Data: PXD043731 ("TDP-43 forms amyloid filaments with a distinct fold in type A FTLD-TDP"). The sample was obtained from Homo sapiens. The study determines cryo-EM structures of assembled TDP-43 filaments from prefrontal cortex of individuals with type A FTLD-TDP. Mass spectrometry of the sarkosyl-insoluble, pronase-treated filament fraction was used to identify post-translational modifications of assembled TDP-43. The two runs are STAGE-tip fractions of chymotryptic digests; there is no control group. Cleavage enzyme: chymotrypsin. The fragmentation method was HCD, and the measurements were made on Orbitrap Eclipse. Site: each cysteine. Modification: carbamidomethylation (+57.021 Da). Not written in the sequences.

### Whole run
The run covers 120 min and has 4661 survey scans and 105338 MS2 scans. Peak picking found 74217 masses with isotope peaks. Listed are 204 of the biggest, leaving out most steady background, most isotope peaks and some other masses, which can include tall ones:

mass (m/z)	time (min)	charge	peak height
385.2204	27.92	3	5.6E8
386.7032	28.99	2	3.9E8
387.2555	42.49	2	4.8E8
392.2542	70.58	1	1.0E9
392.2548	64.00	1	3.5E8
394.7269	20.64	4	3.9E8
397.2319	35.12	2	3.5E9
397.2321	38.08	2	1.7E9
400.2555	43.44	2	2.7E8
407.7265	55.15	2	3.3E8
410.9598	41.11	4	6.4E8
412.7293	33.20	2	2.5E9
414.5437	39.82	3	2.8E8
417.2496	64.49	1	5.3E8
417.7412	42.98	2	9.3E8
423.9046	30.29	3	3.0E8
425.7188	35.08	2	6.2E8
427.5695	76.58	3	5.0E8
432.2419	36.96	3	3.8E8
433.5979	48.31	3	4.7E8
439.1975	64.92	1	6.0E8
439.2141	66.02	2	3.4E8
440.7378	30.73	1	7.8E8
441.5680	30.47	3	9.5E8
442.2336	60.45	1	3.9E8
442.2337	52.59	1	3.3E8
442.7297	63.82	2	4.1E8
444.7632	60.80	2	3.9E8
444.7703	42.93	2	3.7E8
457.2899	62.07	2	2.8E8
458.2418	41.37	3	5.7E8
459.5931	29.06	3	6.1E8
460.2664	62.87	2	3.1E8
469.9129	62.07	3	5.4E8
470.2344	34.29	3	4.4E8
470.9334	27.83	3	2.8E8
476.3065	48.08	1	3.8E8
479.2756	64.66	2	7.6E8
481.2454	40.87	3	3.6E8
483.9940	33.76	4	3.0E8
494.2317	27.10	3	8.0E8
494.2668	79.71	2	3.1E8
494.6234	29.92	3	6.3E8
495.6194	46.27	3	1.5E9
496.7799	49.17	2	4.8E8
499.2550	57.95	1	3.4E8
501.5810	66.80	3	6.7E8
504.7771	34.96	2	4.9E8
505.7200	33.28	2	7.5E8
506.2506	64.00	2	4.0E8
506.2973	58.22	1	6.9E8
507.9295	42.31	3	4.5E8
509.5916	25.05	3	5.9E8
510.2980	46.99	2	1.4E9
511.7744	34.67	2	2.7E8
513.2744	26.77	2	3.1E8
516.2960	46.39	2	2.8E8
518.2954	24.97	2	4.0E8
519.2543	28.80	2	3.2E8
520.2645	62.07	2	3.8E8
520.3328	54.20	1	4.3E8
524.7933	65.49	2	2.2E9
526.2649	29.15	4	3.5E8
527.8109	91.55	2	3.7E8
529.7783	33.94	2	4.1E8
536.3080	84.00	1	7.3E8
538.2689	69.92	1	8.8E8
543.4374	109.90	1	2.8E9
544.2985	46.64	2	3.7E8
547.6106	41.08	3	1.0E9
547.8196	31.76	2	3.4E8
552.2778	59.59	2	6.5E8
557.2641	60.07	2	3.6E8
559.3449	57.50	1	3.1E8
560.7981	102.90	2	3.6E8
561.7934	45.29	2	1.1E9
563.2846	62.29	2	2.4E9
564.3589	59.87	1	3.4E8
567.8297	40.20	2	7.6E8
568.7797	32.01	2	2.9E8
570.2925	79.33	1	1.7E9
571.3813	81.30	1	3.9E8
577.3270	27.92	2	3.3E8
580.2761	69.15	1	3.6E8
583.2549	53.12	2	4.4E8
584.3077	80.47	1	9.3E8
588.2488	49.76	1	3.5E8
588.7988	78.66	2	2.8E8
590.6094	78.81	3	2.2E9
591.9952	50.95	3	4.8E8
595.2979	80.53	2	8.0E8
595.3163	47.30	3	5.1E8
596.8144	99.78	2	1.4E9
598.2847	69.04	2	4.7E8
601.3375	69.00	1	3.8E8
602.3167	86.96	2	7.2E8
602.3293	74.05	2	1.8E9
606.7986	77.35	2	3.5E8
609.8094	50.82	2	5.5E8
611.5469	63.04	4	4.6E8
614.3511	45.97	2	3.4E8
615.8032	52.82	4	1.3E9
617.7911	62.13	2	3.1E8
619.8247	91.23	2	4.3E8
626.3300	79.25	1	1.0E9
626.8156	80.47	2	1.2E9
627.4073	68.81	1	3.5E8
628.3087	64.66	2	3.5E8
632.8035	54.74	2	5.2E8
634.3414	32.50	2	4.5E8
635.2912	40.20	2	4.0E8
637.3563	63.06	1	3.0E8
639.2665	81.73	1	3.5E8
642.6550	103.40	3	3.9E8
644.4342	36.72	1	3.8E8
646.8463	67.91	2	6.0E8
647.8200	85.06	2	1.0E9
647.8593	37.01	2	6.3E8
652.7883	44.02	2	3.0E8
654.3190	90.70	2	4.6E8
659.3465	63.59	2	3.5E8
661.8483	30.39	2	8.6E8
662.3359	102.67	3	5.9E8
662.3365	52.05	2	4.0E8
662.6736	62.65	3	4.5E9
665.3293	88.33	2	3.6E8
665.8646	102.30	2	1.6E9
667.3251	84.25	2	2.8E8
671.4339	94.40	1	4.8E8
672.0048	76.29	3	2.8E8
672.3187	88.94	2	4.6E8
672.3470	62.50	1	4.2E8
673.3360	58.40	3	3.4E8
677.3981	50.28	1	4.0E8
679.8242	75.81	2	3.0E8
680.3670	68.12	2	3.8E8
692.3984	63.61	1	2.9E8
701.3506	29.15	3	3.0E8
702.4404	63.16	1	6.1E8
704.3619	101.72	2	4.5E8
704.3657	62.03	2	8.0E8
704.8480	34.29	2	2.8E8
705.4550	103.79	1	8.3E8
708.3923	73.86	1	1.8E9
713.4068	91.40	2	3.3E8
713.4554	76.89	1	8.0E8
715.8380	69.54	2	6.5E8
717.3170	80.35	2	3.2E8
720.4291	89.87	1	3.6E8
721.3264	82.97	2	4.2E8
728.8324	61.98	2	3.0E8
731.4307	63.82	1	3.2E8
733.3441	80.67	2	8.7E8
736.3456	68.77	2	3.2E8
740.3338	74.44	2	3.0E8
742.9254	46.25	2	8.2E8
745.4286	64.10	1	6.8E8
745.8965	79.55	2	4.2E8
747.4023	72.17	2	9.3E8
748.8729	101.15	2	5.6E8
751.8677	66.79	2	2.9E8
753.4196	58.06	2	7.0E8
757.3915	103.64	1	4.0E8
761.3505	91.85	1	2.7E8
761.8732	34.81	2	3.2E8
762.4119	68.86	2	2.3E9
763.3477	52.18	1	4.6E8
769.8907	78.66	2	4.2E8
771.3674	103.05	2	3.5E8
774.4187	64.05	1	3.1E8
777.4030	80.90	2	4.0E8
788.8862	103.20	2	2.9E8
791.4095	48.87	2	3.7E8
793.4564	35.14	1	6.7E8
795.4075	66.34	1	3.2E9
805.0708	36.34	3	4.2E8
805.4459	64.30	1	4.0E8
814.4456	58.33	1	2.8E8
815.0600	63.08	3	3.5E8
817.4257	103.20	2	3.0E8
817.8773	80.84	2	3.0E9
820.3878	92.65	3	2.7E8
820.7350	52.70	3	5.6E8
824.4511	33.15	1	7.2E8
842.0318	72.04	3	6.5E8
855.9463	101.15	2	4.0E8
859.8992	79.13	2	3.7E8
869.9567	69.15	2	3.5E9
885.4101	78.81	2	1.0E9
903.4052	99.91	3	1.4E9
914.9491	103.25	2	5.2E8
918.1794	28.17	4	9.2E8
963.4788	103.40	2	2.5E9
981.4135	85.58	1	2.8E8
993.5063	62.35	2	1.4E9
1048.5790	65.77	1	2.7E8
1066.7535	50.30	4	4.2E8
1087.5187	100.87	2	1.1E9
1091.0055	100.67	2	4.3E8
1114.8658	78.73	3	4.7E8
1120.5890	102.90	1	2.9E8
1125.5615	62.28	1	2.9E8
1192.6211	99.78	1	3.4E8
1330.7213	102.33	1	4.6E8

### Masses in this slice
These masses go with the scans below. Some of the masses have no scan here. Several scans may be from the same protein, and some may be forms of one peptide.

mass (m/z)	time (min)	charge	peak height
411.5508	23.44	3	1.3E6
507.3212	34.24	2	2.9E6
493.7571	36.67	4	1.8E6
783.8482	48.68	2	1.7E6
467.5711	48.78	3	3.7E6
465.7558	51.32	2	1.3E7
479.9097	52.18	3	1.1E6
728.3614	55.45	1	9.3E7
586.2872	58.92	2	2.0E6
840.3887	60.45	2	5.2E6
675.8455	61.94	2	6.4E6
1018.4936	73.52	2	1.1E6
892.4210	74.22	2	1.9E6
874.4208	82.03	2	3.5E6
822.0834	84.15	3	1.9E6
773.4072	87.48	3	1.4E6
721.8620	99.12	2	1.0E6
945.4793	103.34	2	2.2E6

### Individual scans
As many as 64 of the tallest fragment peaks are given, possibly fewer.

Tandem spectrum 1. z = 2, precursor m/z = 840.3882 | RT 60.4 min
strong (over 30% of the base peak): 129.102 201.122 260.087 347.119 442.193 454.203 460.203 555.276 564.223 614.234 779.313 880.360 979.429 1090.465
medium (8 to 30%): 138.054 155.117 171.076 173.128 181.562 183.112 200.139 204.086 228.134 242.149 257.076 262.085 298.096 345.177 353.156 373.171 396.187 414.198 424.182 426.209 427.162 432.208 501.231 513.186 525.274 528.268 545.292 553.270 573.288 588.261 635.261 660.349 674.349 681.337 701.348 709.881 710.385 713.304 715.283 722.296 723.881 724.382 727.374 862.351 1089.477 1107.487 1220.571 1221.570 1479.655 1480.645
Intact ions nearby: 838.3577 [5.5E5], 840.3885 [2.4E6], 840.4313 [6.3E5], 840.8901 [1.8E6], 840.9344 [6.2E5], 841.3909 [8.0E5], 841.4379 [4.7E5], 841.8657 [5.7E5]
Assigned peaks:
mz,ion
427.16,y3+
564.22,y4+
635.26,y5+
722.30,y6+
779.31,y7+
880.36,y8+
979.43,y9+
1107.49,y10+
1220.57,y11+
1479.66,y14+
201.12,b2+
345.18,b4+
460.20,b5+
573.29,b6+
701.35,b7+
862.35,y8-H2O+
1089.48,y10-H2O+
1090.47,y10-NH3+
183.11,b2-H2O+
442.19,b5-H2O+
555.28,b6-H2O+
173.13,a2+
432.21,a5+
545.29,a6+
200.14,internal QV-CO
228.13,internal QV
242.15,internal LQ
260.09,internal SGD
262.09,internal CT
298.10,internal HC
347.12,internal SSGD
353.16,internal GSAH
373.17,internal SGDL
414.20,internal GDLQ
1221.57,y11+ isotope
1480.65,y14+ isotope
Candidate sequences:
* LSSGDLQVTGSAHCTF (confident, 99%)

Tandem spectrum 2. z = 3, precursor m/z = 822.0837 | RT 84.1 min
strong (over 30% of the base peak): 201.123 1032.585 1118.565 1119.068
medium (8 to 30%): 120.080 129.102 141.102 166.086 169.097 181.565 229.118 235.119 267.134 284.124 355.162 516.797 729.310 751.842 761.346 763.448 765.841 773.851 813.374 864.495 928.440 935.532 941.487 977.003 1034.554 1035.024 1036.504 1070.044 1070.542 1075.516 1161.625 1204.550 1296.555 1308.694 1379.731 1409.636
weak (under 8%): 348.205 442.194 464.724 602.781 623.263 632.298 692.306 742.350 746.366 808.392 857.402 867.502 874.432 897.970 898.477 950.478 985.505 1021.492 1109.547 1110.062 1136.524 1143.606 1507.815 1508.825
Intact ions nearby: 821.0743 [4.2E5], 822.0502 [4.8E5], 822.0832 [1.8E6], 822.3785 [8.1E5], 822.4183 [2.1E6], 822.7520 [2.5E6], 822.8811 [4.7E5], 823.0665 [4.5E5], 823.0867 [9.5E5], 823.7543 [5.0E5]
Assigned peaks:
mz,ion
166.09,y1+
267.13,y2+
763.45,y7+
864.50,y8+
935.53,y9+
1032.59,y10+
516.80,y10++
1161.63,y11+
1308.69,y12+
1379.73,y13+
1507.82,y14+
897.97,y17++
941.49,y18++
977.00,y19++
1070.04,y21++
1118.57,y22++
229.12,b2+
1143.61,y11-H2O+
1110.06,y22-NH3++
201.12,a2+
141.10,internal PA-CO
169.10,internal PA
284.12,internal PAD
355.16,internal PADA
442.19,internal PADAS
120.08,Imm-F
898.48,y17++ isotope
1070.54,y21++ isotope
1119.07,y22++ isotope
1508.83,y14+ isotope
Candidate sequences:
* VEPADASGTEKAFEPATGRVIATF (confident, 99%)

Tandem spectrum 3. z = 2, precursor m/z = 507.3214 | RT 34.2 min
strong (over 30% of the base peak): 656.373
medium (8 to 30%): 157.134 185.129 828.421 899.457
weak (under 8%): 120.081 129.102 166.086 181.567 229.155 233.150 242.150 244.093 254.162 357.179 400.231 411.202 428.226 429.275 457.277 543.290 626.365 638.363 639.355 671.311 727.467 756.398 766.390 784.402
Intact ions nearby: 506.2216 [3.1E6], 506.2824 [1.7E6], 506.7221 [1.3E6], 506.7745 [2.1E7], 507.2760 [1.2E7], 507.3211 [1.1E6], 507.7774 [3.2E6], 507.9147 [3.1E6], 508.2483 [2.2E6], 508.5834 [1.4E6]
Assigned peaks:
mz,ion
233.15,y2+
429.28,y4+
727.47,y7+
457.28,b5+
Candidate sequences:
* SAKGIKPVTL (likely, 80%)
* none of these (unlikely, 20%)

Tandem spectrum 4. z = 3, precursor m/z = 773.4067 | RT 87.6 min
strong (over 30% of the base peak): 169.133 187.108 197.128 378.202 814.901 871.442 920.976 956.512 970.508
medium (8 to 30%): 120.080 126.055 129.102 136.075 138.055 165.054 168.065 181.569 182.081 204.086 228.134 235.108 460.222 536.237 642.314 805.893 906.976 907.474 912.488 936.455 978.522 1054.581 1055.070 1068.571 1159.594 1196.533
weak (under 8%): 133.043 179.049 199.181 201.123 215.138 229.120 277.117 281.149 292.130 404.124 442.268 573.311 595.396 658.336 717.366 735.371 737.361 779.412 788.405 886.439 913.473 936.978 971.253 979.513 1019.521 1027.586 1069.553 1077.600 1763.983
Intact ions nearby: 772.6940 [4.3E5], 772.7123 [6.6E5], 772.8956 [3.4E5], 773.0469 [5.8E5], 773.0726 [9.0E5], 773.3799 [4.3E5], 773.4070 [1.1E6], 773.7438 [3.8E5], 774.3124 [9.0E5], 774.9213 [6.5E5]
Assigned peaks:
mz,ion
182.08,y1+
281.15,y2+
378.20,y3+
229.12,b2+
814.90,b15++
871.44,b16++
920.98,b17++
970.51,b18++
1068.57,b20++
1159.59,y10-NH3+
805.89,b15-H2O++
201.12,a2+
136.08,Imm-Y
Candidate sequences:
* EVSGRIEAIEGSREDIVVPVY isolated at M+1 (probable, 90%)

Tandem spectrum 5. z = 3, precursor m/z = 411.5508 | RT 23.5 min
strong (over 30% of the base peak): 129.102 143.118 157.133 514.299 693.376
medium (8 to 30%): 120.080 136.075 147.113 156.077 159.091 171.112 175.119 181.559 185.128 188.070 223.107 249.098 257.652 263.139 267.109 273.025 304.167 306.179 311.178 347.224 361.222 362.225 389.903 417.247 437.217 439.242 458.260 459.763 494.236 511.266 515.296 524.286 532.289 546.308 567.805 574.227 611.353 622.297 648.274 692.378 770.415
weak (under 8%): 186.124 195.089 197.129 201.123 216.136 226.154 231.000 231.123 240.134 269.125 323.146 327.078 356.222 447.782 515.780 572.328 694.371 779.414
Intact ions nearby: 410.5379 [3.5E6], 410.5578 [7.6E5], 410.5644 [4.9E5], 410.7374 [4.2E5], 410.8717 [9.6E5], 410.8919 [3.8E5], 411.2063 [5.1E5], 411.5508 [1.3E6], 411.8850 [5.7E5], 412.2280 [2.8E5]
Assigned peaks:
mz,ion
175.12,y1+
304.17,y2+
417.25,y3+
514.30,y4+
257.65,y4++
611.35,y5+
306.18,y5++
171.11,b2+
437.22,b4+
494.24,b5+
622.30,b6+
779.41,y7-NH3+
143.12,a2+
323.15,internal HGQ
Candidate sequences:
* GLEHGQPPIER (confident, 99%)

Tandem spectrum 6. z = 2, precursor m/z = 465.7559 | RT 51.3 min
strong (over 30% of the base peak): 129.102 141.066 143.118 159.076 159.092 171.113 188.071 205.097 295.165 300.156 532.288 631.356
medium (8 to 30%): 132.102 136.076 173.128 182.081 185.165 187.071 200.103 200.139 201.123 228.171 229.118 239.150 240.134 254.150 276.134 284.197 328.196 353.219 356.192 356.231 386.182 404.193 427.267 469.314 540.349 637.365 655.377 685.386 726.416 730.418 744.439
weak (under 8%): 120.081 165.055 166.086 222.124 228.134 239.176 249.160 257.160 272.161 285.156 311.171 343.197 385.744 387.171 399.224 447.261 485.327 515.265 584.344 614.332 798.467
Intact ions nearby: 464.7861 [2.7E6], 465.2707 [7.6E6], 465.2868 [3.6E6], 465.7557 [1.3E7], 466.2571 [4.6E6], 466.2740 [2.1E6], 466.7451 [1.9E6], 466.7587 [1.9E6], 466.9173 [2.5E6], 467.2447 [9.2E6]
Assigned peaks:
mz,ion
205.10,y1+
276.13,y2+
404.19,y3+
532.29,y4+
631.36,y5+
744.44,y6+
187.07,b2+
300.16,b3+
399.22,b4+
655.38,b6+
328.20,b6++
726.42,b7+
386.18,y3-H2O+
515.27,y4-NH3+
614.33,y5-NH3+
637.37,b6-H2O+
159.08,a2+
272.16,a3+
356.23,internal VKQ
427.27,internal VKQA
469.31,internal LVKQ
159.09,Imm-W
Candidate sequences:
* ADLVKQAW (confident, 99%)

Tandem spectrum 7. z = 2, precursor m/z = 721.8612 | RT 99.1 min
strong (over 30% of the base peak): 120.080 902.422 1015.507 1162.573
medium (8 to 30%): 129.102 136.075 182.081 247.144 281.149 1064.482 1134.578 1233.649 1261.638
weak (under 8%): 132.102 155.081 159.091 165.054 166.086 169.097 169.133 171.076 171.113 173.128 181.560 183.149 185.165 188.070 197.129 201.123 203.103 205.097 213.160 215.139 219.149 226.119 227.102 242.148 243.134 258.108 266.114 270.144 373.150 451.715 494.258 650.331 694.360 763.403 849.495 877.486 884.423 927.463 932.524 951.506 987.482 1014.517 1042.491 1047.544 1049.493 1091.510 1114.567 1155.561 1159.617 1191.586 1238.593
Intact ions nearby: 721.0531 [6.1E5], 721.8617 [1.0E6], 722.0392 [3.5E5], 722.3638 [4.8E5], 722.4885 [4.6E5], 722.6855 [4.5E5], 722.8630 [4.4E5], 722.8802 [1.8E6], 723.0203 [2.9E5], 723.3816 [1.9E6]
Assigned peaks:
mz,ion
182.08,y1+
281.15,y2+
927.46,y7+
1042.49,y8+
1155.56,y9+
902.42,b8+
451.72,b8++
1015.51,b9+
1162.57,b10+
1261.64,b11+
270.14,b3-H2O+
1134.58,a10+
1233.65,a11+
173.13,internal SI-CO
201.12,internal SI
219.15,internal FV-CO
247.14,internal FV
120.08,Imm-F
136.08,Imm-Y
Candidate sequences:
* SSILDRDDIFVY (confident, 98%)

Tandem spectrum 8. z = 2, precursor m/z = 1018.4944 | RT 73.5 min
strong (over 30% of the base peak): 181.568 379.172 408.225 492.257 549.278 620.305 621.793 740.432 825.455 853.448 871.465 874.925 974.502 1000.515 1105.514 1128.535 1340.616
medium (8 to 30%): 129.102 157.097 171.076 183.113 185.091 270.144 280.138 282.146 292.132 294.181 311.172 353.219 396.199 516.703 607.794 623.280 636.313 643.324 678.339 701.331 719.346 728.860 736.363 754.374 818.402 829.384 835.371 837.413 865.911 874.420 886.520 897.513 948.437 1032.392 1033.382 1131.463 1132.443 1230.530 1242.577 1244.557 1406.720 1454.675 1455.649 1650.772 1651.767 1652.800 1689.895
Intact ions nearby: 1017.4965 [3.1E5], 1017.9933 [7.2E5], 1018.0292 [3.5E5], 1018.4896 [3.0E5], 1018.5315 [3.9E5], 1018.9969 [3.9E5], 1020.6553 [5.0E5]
Assigned peaks:
mz,ion
292.13,y2+
643.32,y5+
829.38,y7+
1128.54,y10+
1340.62,y12+
1454.68,y13+
1650.77,y15+
874.42,y16++
865.91,y16-NH3++
183.11,b2-H2O+
270.14,b3-H2O+
678.34,b7-NH3+
874.93,y16++ isotope
1651.77,y15+ isotope
Candidate sequences:
* VTSPPVNPDPTTADHLTCL isolated at M+1 (probable, 90%)

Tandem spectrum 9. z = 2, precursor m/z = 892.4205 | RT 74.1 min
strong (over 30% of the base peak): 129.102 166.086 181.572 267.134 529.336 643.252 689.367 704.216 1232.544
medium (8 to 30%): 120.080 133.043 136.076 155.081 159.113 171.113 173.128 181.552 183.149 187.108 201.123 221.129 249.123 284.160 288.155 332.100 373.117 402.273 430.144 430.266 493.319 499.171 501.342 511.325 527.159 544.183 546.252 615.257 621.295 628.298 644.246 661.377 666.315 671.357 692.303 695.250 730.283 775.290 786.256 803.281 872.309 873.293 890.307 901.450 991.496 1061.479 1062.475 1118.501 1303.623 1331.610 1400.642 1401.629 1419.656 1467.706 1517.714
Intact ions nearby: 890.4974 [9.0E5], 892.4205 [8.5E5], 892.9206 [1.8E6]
Assigned peaks:
mz,ion
166.09,y1+
267.13,y2+
430.27,b4+
529.34,b5+
689.37,b6+
901.45,b8+
1061.48,b9+
1118.50,b10+
1232.54,b11+
1331.61,b12+
666.32,b12++
1517.71,b14+
249.12,y2-H2O+
511.33,b5-H2O+
671.36,b6-H2O+
1400.64,b13-H2O+
1401.63,b13-NH3+
402.27,a4+
501.34,a5+
661.38,a6+
1303.62,a12+
159.11,internal VS-CO
173.13,internal VT-CO
187.11,internal VS
201.12,internal VT
288.16,internal SVT
373.12,internal CPD
544.18,internal PDCGN
643.25,internal PDCGNV
120.08,Imm-F
133.04,Imm-C(cam)
1062.48,b9+ isotope
Candidate sequences:
* KSTLVCPDCGNVSVTF (confident, 99%)

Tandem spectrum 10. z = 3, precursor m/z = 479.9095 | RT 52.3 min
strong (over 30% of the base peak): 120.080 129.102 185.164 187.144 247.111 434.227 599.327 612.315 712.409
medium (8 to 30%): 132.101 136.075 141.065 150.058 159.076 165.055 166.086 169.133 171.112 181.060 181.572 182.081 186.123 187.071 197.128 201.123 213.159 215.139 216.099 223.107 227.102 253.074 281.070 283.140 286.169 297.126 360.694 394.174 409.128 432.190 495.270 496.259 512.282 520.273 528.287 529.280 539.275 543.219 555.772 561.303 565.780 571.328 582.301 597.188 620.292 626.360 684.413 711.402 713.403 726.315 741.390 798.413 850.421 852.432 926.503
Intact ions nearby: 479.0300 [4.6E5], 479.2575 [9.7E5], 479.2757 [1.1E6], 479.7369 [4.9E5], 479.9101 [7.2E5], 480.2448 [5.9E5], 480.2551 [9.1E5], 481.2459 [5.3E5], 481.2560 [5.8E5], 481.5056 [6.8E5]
Assigned peaks:
mz,ion
166.09,y1+
297.13,y2+
726.32,y6+
216.10,b2+
528.29,b5+
599.33,b6+
712.41,b7+
582.30,b6-NH3+
571.33,a6+
684.41,a7+
120.08,Imm-F
Candidate sequences:
* SQGRVALEDGKMF (confident, 99%)

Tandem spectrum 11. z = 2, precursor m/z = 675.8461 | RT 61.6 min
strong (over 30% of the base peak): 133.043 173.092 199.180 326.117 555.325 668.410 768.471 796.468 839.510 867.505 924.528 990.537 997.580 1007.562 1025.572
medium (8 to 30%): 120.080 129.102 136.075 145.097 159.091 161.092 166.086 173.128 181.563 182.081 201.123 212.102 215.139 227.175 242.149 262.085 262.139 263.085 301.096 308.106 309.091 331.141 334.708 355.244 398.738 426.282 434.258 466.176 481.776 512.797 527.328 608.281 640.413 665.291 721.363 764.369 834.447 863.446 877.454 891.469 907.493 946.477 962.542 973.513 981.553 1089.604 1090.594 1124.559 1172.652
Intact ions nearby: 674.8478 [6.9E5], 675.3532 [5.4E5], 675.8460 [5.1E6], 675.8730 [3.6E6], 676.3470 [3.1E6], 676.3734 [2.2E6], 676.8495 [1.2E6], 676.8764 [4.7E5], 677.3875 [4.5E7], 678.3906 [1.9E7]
Assigned peaks:
mz,ion
166.09,y1+
326.12,y2+
355.24,b3+
426.28,b4+
555.33,b5+
668.41,b6+
334.71,b6++
796.47,b7+
398.74,b7++
867.51,b8+
434.26,b8++
924.53,b9+
1025.57,b10+
308.11,y2-H2O+
466.18,y4-H2O+
907.49,b9-NH3+
1007.56,b10-H2O+
527.33,a5+
640.41,a6+
768.47,a7+
839.51,a8+
997.58,a10+
242.15,internal LQ
262.09,internal TC
120.08,Imm-F
133.04,Imm-C(cam)
Candidate sequences:
* RVVAELQAGTCF (confident, 99%)

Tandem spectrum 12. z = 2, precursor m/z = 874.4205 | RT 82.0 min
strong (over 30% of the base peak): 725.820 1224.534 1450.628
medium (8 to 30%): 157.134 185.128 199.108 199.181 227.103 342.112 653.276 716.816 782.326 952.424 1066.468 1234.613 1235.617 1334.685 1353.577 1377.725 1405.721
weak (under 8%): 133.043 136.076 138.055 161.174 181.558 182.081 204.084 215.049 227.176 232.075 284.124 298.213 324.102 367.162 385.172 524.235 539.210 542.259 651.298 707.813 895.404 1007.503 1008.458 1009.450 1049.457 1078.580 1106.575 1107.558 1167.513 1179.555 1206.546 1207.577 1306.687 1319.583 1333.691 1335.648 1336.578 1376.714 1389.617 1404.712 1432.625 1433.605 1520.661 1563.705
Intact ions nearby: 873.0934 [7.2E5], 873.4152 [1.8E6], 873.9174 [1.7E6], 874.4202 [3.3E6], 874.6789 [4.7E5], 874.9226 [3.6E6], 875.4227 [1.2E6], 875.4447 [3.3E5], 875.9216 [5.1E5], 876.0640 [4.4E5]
Assigned peaks:
mz,ion
524.24,y4+
653.28,y5+
782.33,y6+
895.40,y7+
952.42,y8+
1066.47,y9+
1167.51,y10+
1224.53,y11+
1353.58,y12+
1450.63,y13+
725.82,y13++
1563.71,y14+
185.13,b2+
298.21,b3+
1432.63,y13-H2O+
1433.61,y13-NH3+
716.82,y13-H2O++
1207.58,b12-NH3+
157.13,a2+
199.11,internal PE-CO
199.18,internal LI-CO
227.10,internal PE
227.18,internal LI
284.12,internal PEG
385.17,internal PEGT
Candidate sequences:
* ALIPEGTNGIEERMSM (confident, 99%)

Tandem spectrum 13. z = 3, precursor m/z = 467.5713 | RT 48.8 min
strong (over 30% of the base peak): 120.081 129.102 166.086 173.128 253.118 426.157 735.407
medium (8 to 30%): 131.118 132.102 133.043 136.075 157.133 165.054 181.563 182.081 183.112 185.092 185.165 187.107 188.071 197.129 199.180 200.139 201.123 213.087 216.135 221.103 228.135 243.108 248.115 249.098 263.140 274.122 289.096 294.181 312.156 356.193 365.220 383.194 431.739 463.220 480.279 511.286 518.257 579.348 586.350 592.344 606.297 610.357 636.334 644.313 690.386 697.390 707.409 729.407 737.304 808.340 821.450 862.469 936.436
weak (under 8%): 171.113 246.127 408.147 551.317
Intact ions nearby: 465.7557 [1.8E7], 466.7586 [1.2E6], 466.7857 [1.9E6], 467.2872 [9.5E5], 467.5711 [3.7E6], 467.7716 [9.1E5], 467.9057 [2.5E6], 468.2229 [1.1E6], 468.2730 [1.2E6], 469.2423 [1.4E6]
Assigned peaks:
mz,ion
166.09,y1+
253.12,y2+
480.28,y4+
551.32,y5+
862.47,y8+
431.74,y8++
644.31,y11++
274.12,b2+
246.13,a2+
120.08,Imm-F
133.04,Imm-C(cam)
Candidate sequences:
* LCQHPDVAKVSF (confident, 99%)

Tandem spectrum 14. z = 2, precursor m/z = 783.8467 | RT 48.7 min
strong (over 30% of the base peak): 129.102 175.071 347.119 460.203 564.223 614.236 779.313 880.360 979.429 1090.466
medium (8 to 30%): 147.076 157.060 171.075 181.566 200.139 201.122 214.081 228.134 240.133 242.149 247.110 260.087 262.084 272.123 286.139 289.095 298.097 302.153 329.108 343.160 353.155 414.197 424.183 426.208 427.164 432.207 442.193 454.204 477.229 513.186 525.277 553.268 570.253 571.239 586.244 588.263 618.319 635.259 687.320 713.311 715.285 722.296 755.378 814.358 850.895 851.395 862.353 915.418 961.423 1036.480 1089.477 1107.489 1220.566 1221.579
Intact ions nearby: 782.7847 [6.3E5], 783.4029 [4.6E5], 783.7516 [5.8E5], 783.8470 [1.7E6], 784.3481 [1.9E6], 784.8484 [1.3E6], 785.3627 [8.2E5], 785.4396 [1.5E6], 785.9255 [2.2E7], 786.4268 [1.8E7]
Against scan 1, the neutral mass is about 113.08 Da lighter. Shared peaks include that scan's y4+, y5+, y6+, y7+, y8+, y9+, y10+ and y11+. Moved by the same mass: that scan's b5+ to 347.12 (b4+ here), b6+ to 460.20 (b5+ here), b7+ to 588.26 (b6+ here).
Assigned peaks:
mz,ion
427.16,y3+
564.22,y4+
635.26,y5+
722.30,y6+
779.31,y7+
880.36,y8+
979.43,y9+
1107.49,y10+
1220.57,y11+
175.07,b2+
347.12,b4+
460.20,b5+
588.26,b6+
862.35,y8-H2O+
961.42,y9-H2O+
1089.48,y10-H2O+
1090.47,y10-NH3+
157.06,b2-H2O+
214.08,b3-H2O+
329.11,b4-H2O+
442.19,b5-H2O+
570.25,b6-H2O+
571.24,b6-NH3+
147.08,a2+
432.21,a5+
200.14,internal QV-CO
201.12,internal VT
228.13,internal QV
242.15,internal LQ
260.09,internal SGD
262.08,internal CT
286.14,internal GDL
298.10,internal HC
353.16,internal GSAH
414.20,internal GDLQ
1221.58,y11+ isotope
Candidate sequences:
* SSGDLQVTGSAHCTF (confident, 99%)

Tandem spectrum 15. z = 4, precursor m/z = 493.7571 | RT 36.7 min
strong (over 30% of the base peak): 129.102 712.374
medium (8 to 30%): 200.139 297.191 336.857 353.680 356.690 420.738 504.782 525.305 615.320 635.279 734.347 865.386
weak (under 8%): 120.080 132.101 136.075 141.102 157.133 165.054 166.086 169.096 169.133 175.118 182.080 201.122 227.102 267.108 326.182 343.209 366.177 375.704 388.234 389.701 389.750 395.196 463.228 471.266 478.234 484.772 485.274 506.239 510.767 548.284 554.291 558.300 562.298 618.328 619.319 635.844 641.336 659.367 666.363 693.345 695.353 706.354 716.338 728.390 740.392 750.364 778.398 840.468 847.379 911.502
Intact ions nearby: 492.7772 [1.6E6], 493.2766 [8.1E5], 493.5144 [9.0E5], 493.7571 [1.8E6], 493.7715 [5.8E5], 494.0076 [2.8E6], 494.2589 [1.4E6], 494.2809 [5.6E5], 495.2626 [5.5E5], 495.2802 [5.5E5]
Assigned peaks:
mz,ion
175.12,y1+
343.21,y3+
471.27,y5+
558.30,y6+
615.32,y7+
712.37,y8+
356.69,y8++
840.47,y9+
420.74,y9++
911.50,y10+
504.78,y11++
336.86,y11+++
506.24,b5+
635.28,b6+
734.35,b7+
865.39,b8+
326.18,y3-NH3+
695.35,y8-NH3+
716.34,b7-H2O+
847.38,b8-H2O+
706.35,a7+
141.10,internal PA-CO
169.10,internal PA
200.14,internal AK
267.11,internal HE
297.19,internal PAK
366.18,internal VHE
463.23,internal PVHE
562.30,internal PVHEV
Candidate sequences:
* DGPVHEVMVPAKPGSGAPAR (confident, 99%)

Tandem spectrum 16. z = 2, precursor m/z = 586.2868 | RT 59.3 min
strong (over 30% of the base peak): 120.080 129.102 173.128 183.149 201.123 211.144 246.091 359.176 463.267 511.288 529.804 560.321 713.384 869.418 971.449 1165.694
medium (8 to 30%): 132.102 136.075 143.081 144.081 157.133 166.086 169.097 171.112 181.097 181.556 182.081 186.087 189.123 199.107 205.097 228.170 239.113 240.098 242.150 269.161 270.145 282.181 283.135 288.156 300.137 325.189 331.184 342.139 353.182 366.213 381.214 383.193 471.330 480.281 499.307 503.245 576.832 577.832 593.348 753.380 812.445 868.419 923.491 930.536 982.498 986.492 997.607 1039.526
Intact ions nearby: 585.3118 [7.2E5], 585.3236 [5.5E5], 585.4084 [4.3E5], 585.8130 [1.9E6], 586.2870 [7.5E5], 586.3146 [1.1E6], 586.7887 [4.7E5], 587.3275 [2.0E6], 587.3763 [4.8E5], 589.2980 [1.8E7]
Assigned peaks:
mz,ion
166.09,y1+
381.21,y3+
480.28,y4+
753.38,y7+
971.45,y9+
201.12,b2+
288.16,b3+
270.15,b3-H2O+
173.13,a2+
120.08,Imm-F
Candidate sequences:
* SLSMGSEVKSF (confident, 99%)

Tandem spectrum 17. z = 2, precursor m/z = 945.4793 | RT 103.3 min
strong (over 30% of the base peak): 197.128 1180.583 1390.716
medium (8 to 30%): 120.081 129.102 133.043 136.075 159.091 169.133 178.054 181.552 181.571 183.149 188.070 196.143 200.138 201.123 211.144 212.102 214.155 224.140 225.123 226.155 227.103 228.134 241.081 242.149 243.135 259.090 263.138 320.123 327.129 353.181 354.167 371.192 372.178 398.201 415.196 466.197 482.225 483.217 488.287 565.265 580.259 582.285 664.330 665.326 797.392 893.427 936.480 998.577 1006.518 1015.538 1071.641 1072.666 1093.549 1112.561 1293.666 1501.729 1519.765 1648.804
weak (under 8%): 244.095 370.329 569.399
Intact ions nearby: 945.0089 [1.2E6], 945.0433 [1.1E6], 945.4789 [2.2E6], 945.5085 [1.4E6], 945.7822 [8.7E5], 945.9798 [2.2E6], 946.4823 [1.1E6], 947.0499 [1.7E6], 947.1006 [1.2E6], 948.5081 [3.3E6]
Assigned peaks:
mz,ion
665.33,y5+
893.43,y7+
1006.52,y8+
1093.55,y9+
1180.58,y10+
1293.67,y11+
1390.72,y12+
1519.77,y13+
1648.80,y14+
242.15,b2+
371.19,b3+
582.29,y10-NH3++
224.14,b2-H2O+
225.12,b2-NH3+
353.18,b3-H2O+
354.17,b3-NH3+
482.23,b4-H2O+
580.26,b5-NH3+
214.16,a2+
936.48,precursor-H2O++
183.15,internal PL-CO
201.12,internal LS
211.14,internal PL
227.10,internal EP
241.08,internal EE-H2O
243.14,internal LE
259.09,internal EE
372.18,internal LEE
120.08,Imm-F
Candidate sequences:
* QLEEPLSSILDRDDIF (confident, 99%)

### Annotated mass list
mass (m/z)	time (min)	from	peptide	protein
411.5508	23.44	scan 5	GLEHGQPPIER	USP11
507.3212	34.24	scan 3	SAKGIKPVTL (uncertain)	ALDH9A1, if the peptide is right
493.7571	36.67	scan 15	DGPVHEVMVPAKPGSGAPAR	DPYSL4
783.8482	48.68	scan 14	SSGDLQVTGSAHCTF	DPYSL4
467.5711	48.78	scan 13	LCQHPDVAKVSF	ALDH9A1
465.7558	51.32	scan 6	ADLVKQAW	USP11
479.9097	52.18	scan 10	SQGRVALEDGKMF	DPYSL4
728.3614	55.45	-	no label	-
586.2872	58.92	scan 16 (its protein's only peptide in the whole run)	SLSMGSEVKSF	SOBP (rests on one peptide)
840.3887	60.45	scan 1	LSSGDLQVTGSAHCTF	DPYSL4
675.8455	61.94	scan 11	RVVAELQAGTCF	ALDH9A1
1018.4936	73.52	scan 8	VTSPPVNPDPTTADHLTCL isolated at M+1	DPYSL4
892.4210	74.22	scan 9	KSTLVCPDCGNVSVTF	USP11
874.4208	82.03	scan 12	ALIPEGTNGIEERMSM	DPYSL4
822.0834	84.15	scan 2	VEPADASGTEKAFEPATGRVIATF	ALDH9A1
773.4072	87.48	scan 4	EVSGRIEAIEGSREDIVVPVY isolated at M+1	USP11
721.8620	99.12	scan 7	SSILDRDDIFVY	USP11
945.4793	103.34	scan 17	QLEEPLSSILDRDDIF	USP11

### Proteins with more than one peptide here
- Scans 1, 8, 10, 12, 14 and 15: 6 peptides of Dihydropyrimidinase-related protein 4 (DPYSL4, O14531). These scans cover residues 302-336, 349-364, 448-460 and 500-519 of its 572 residues.
- Scans 2, 11 and 13: 3 peptides of 4-trimethylaminobutyraldehyde dehydrogenase (ALDH9A1, P49189). These scans cover residues 20-43, 219-230 and 433-444 of its 494 residues. Scan 3 may belong here too.
- Scans 4, 5, 6, 7, 9 and 17: 6 peptides of Ubiquitin carboxyl-terminal hydrolase 11 (USP11, P51784). These scans cover residues 171-181, 363-370, 463-478 and 555-593 of its 963 residues.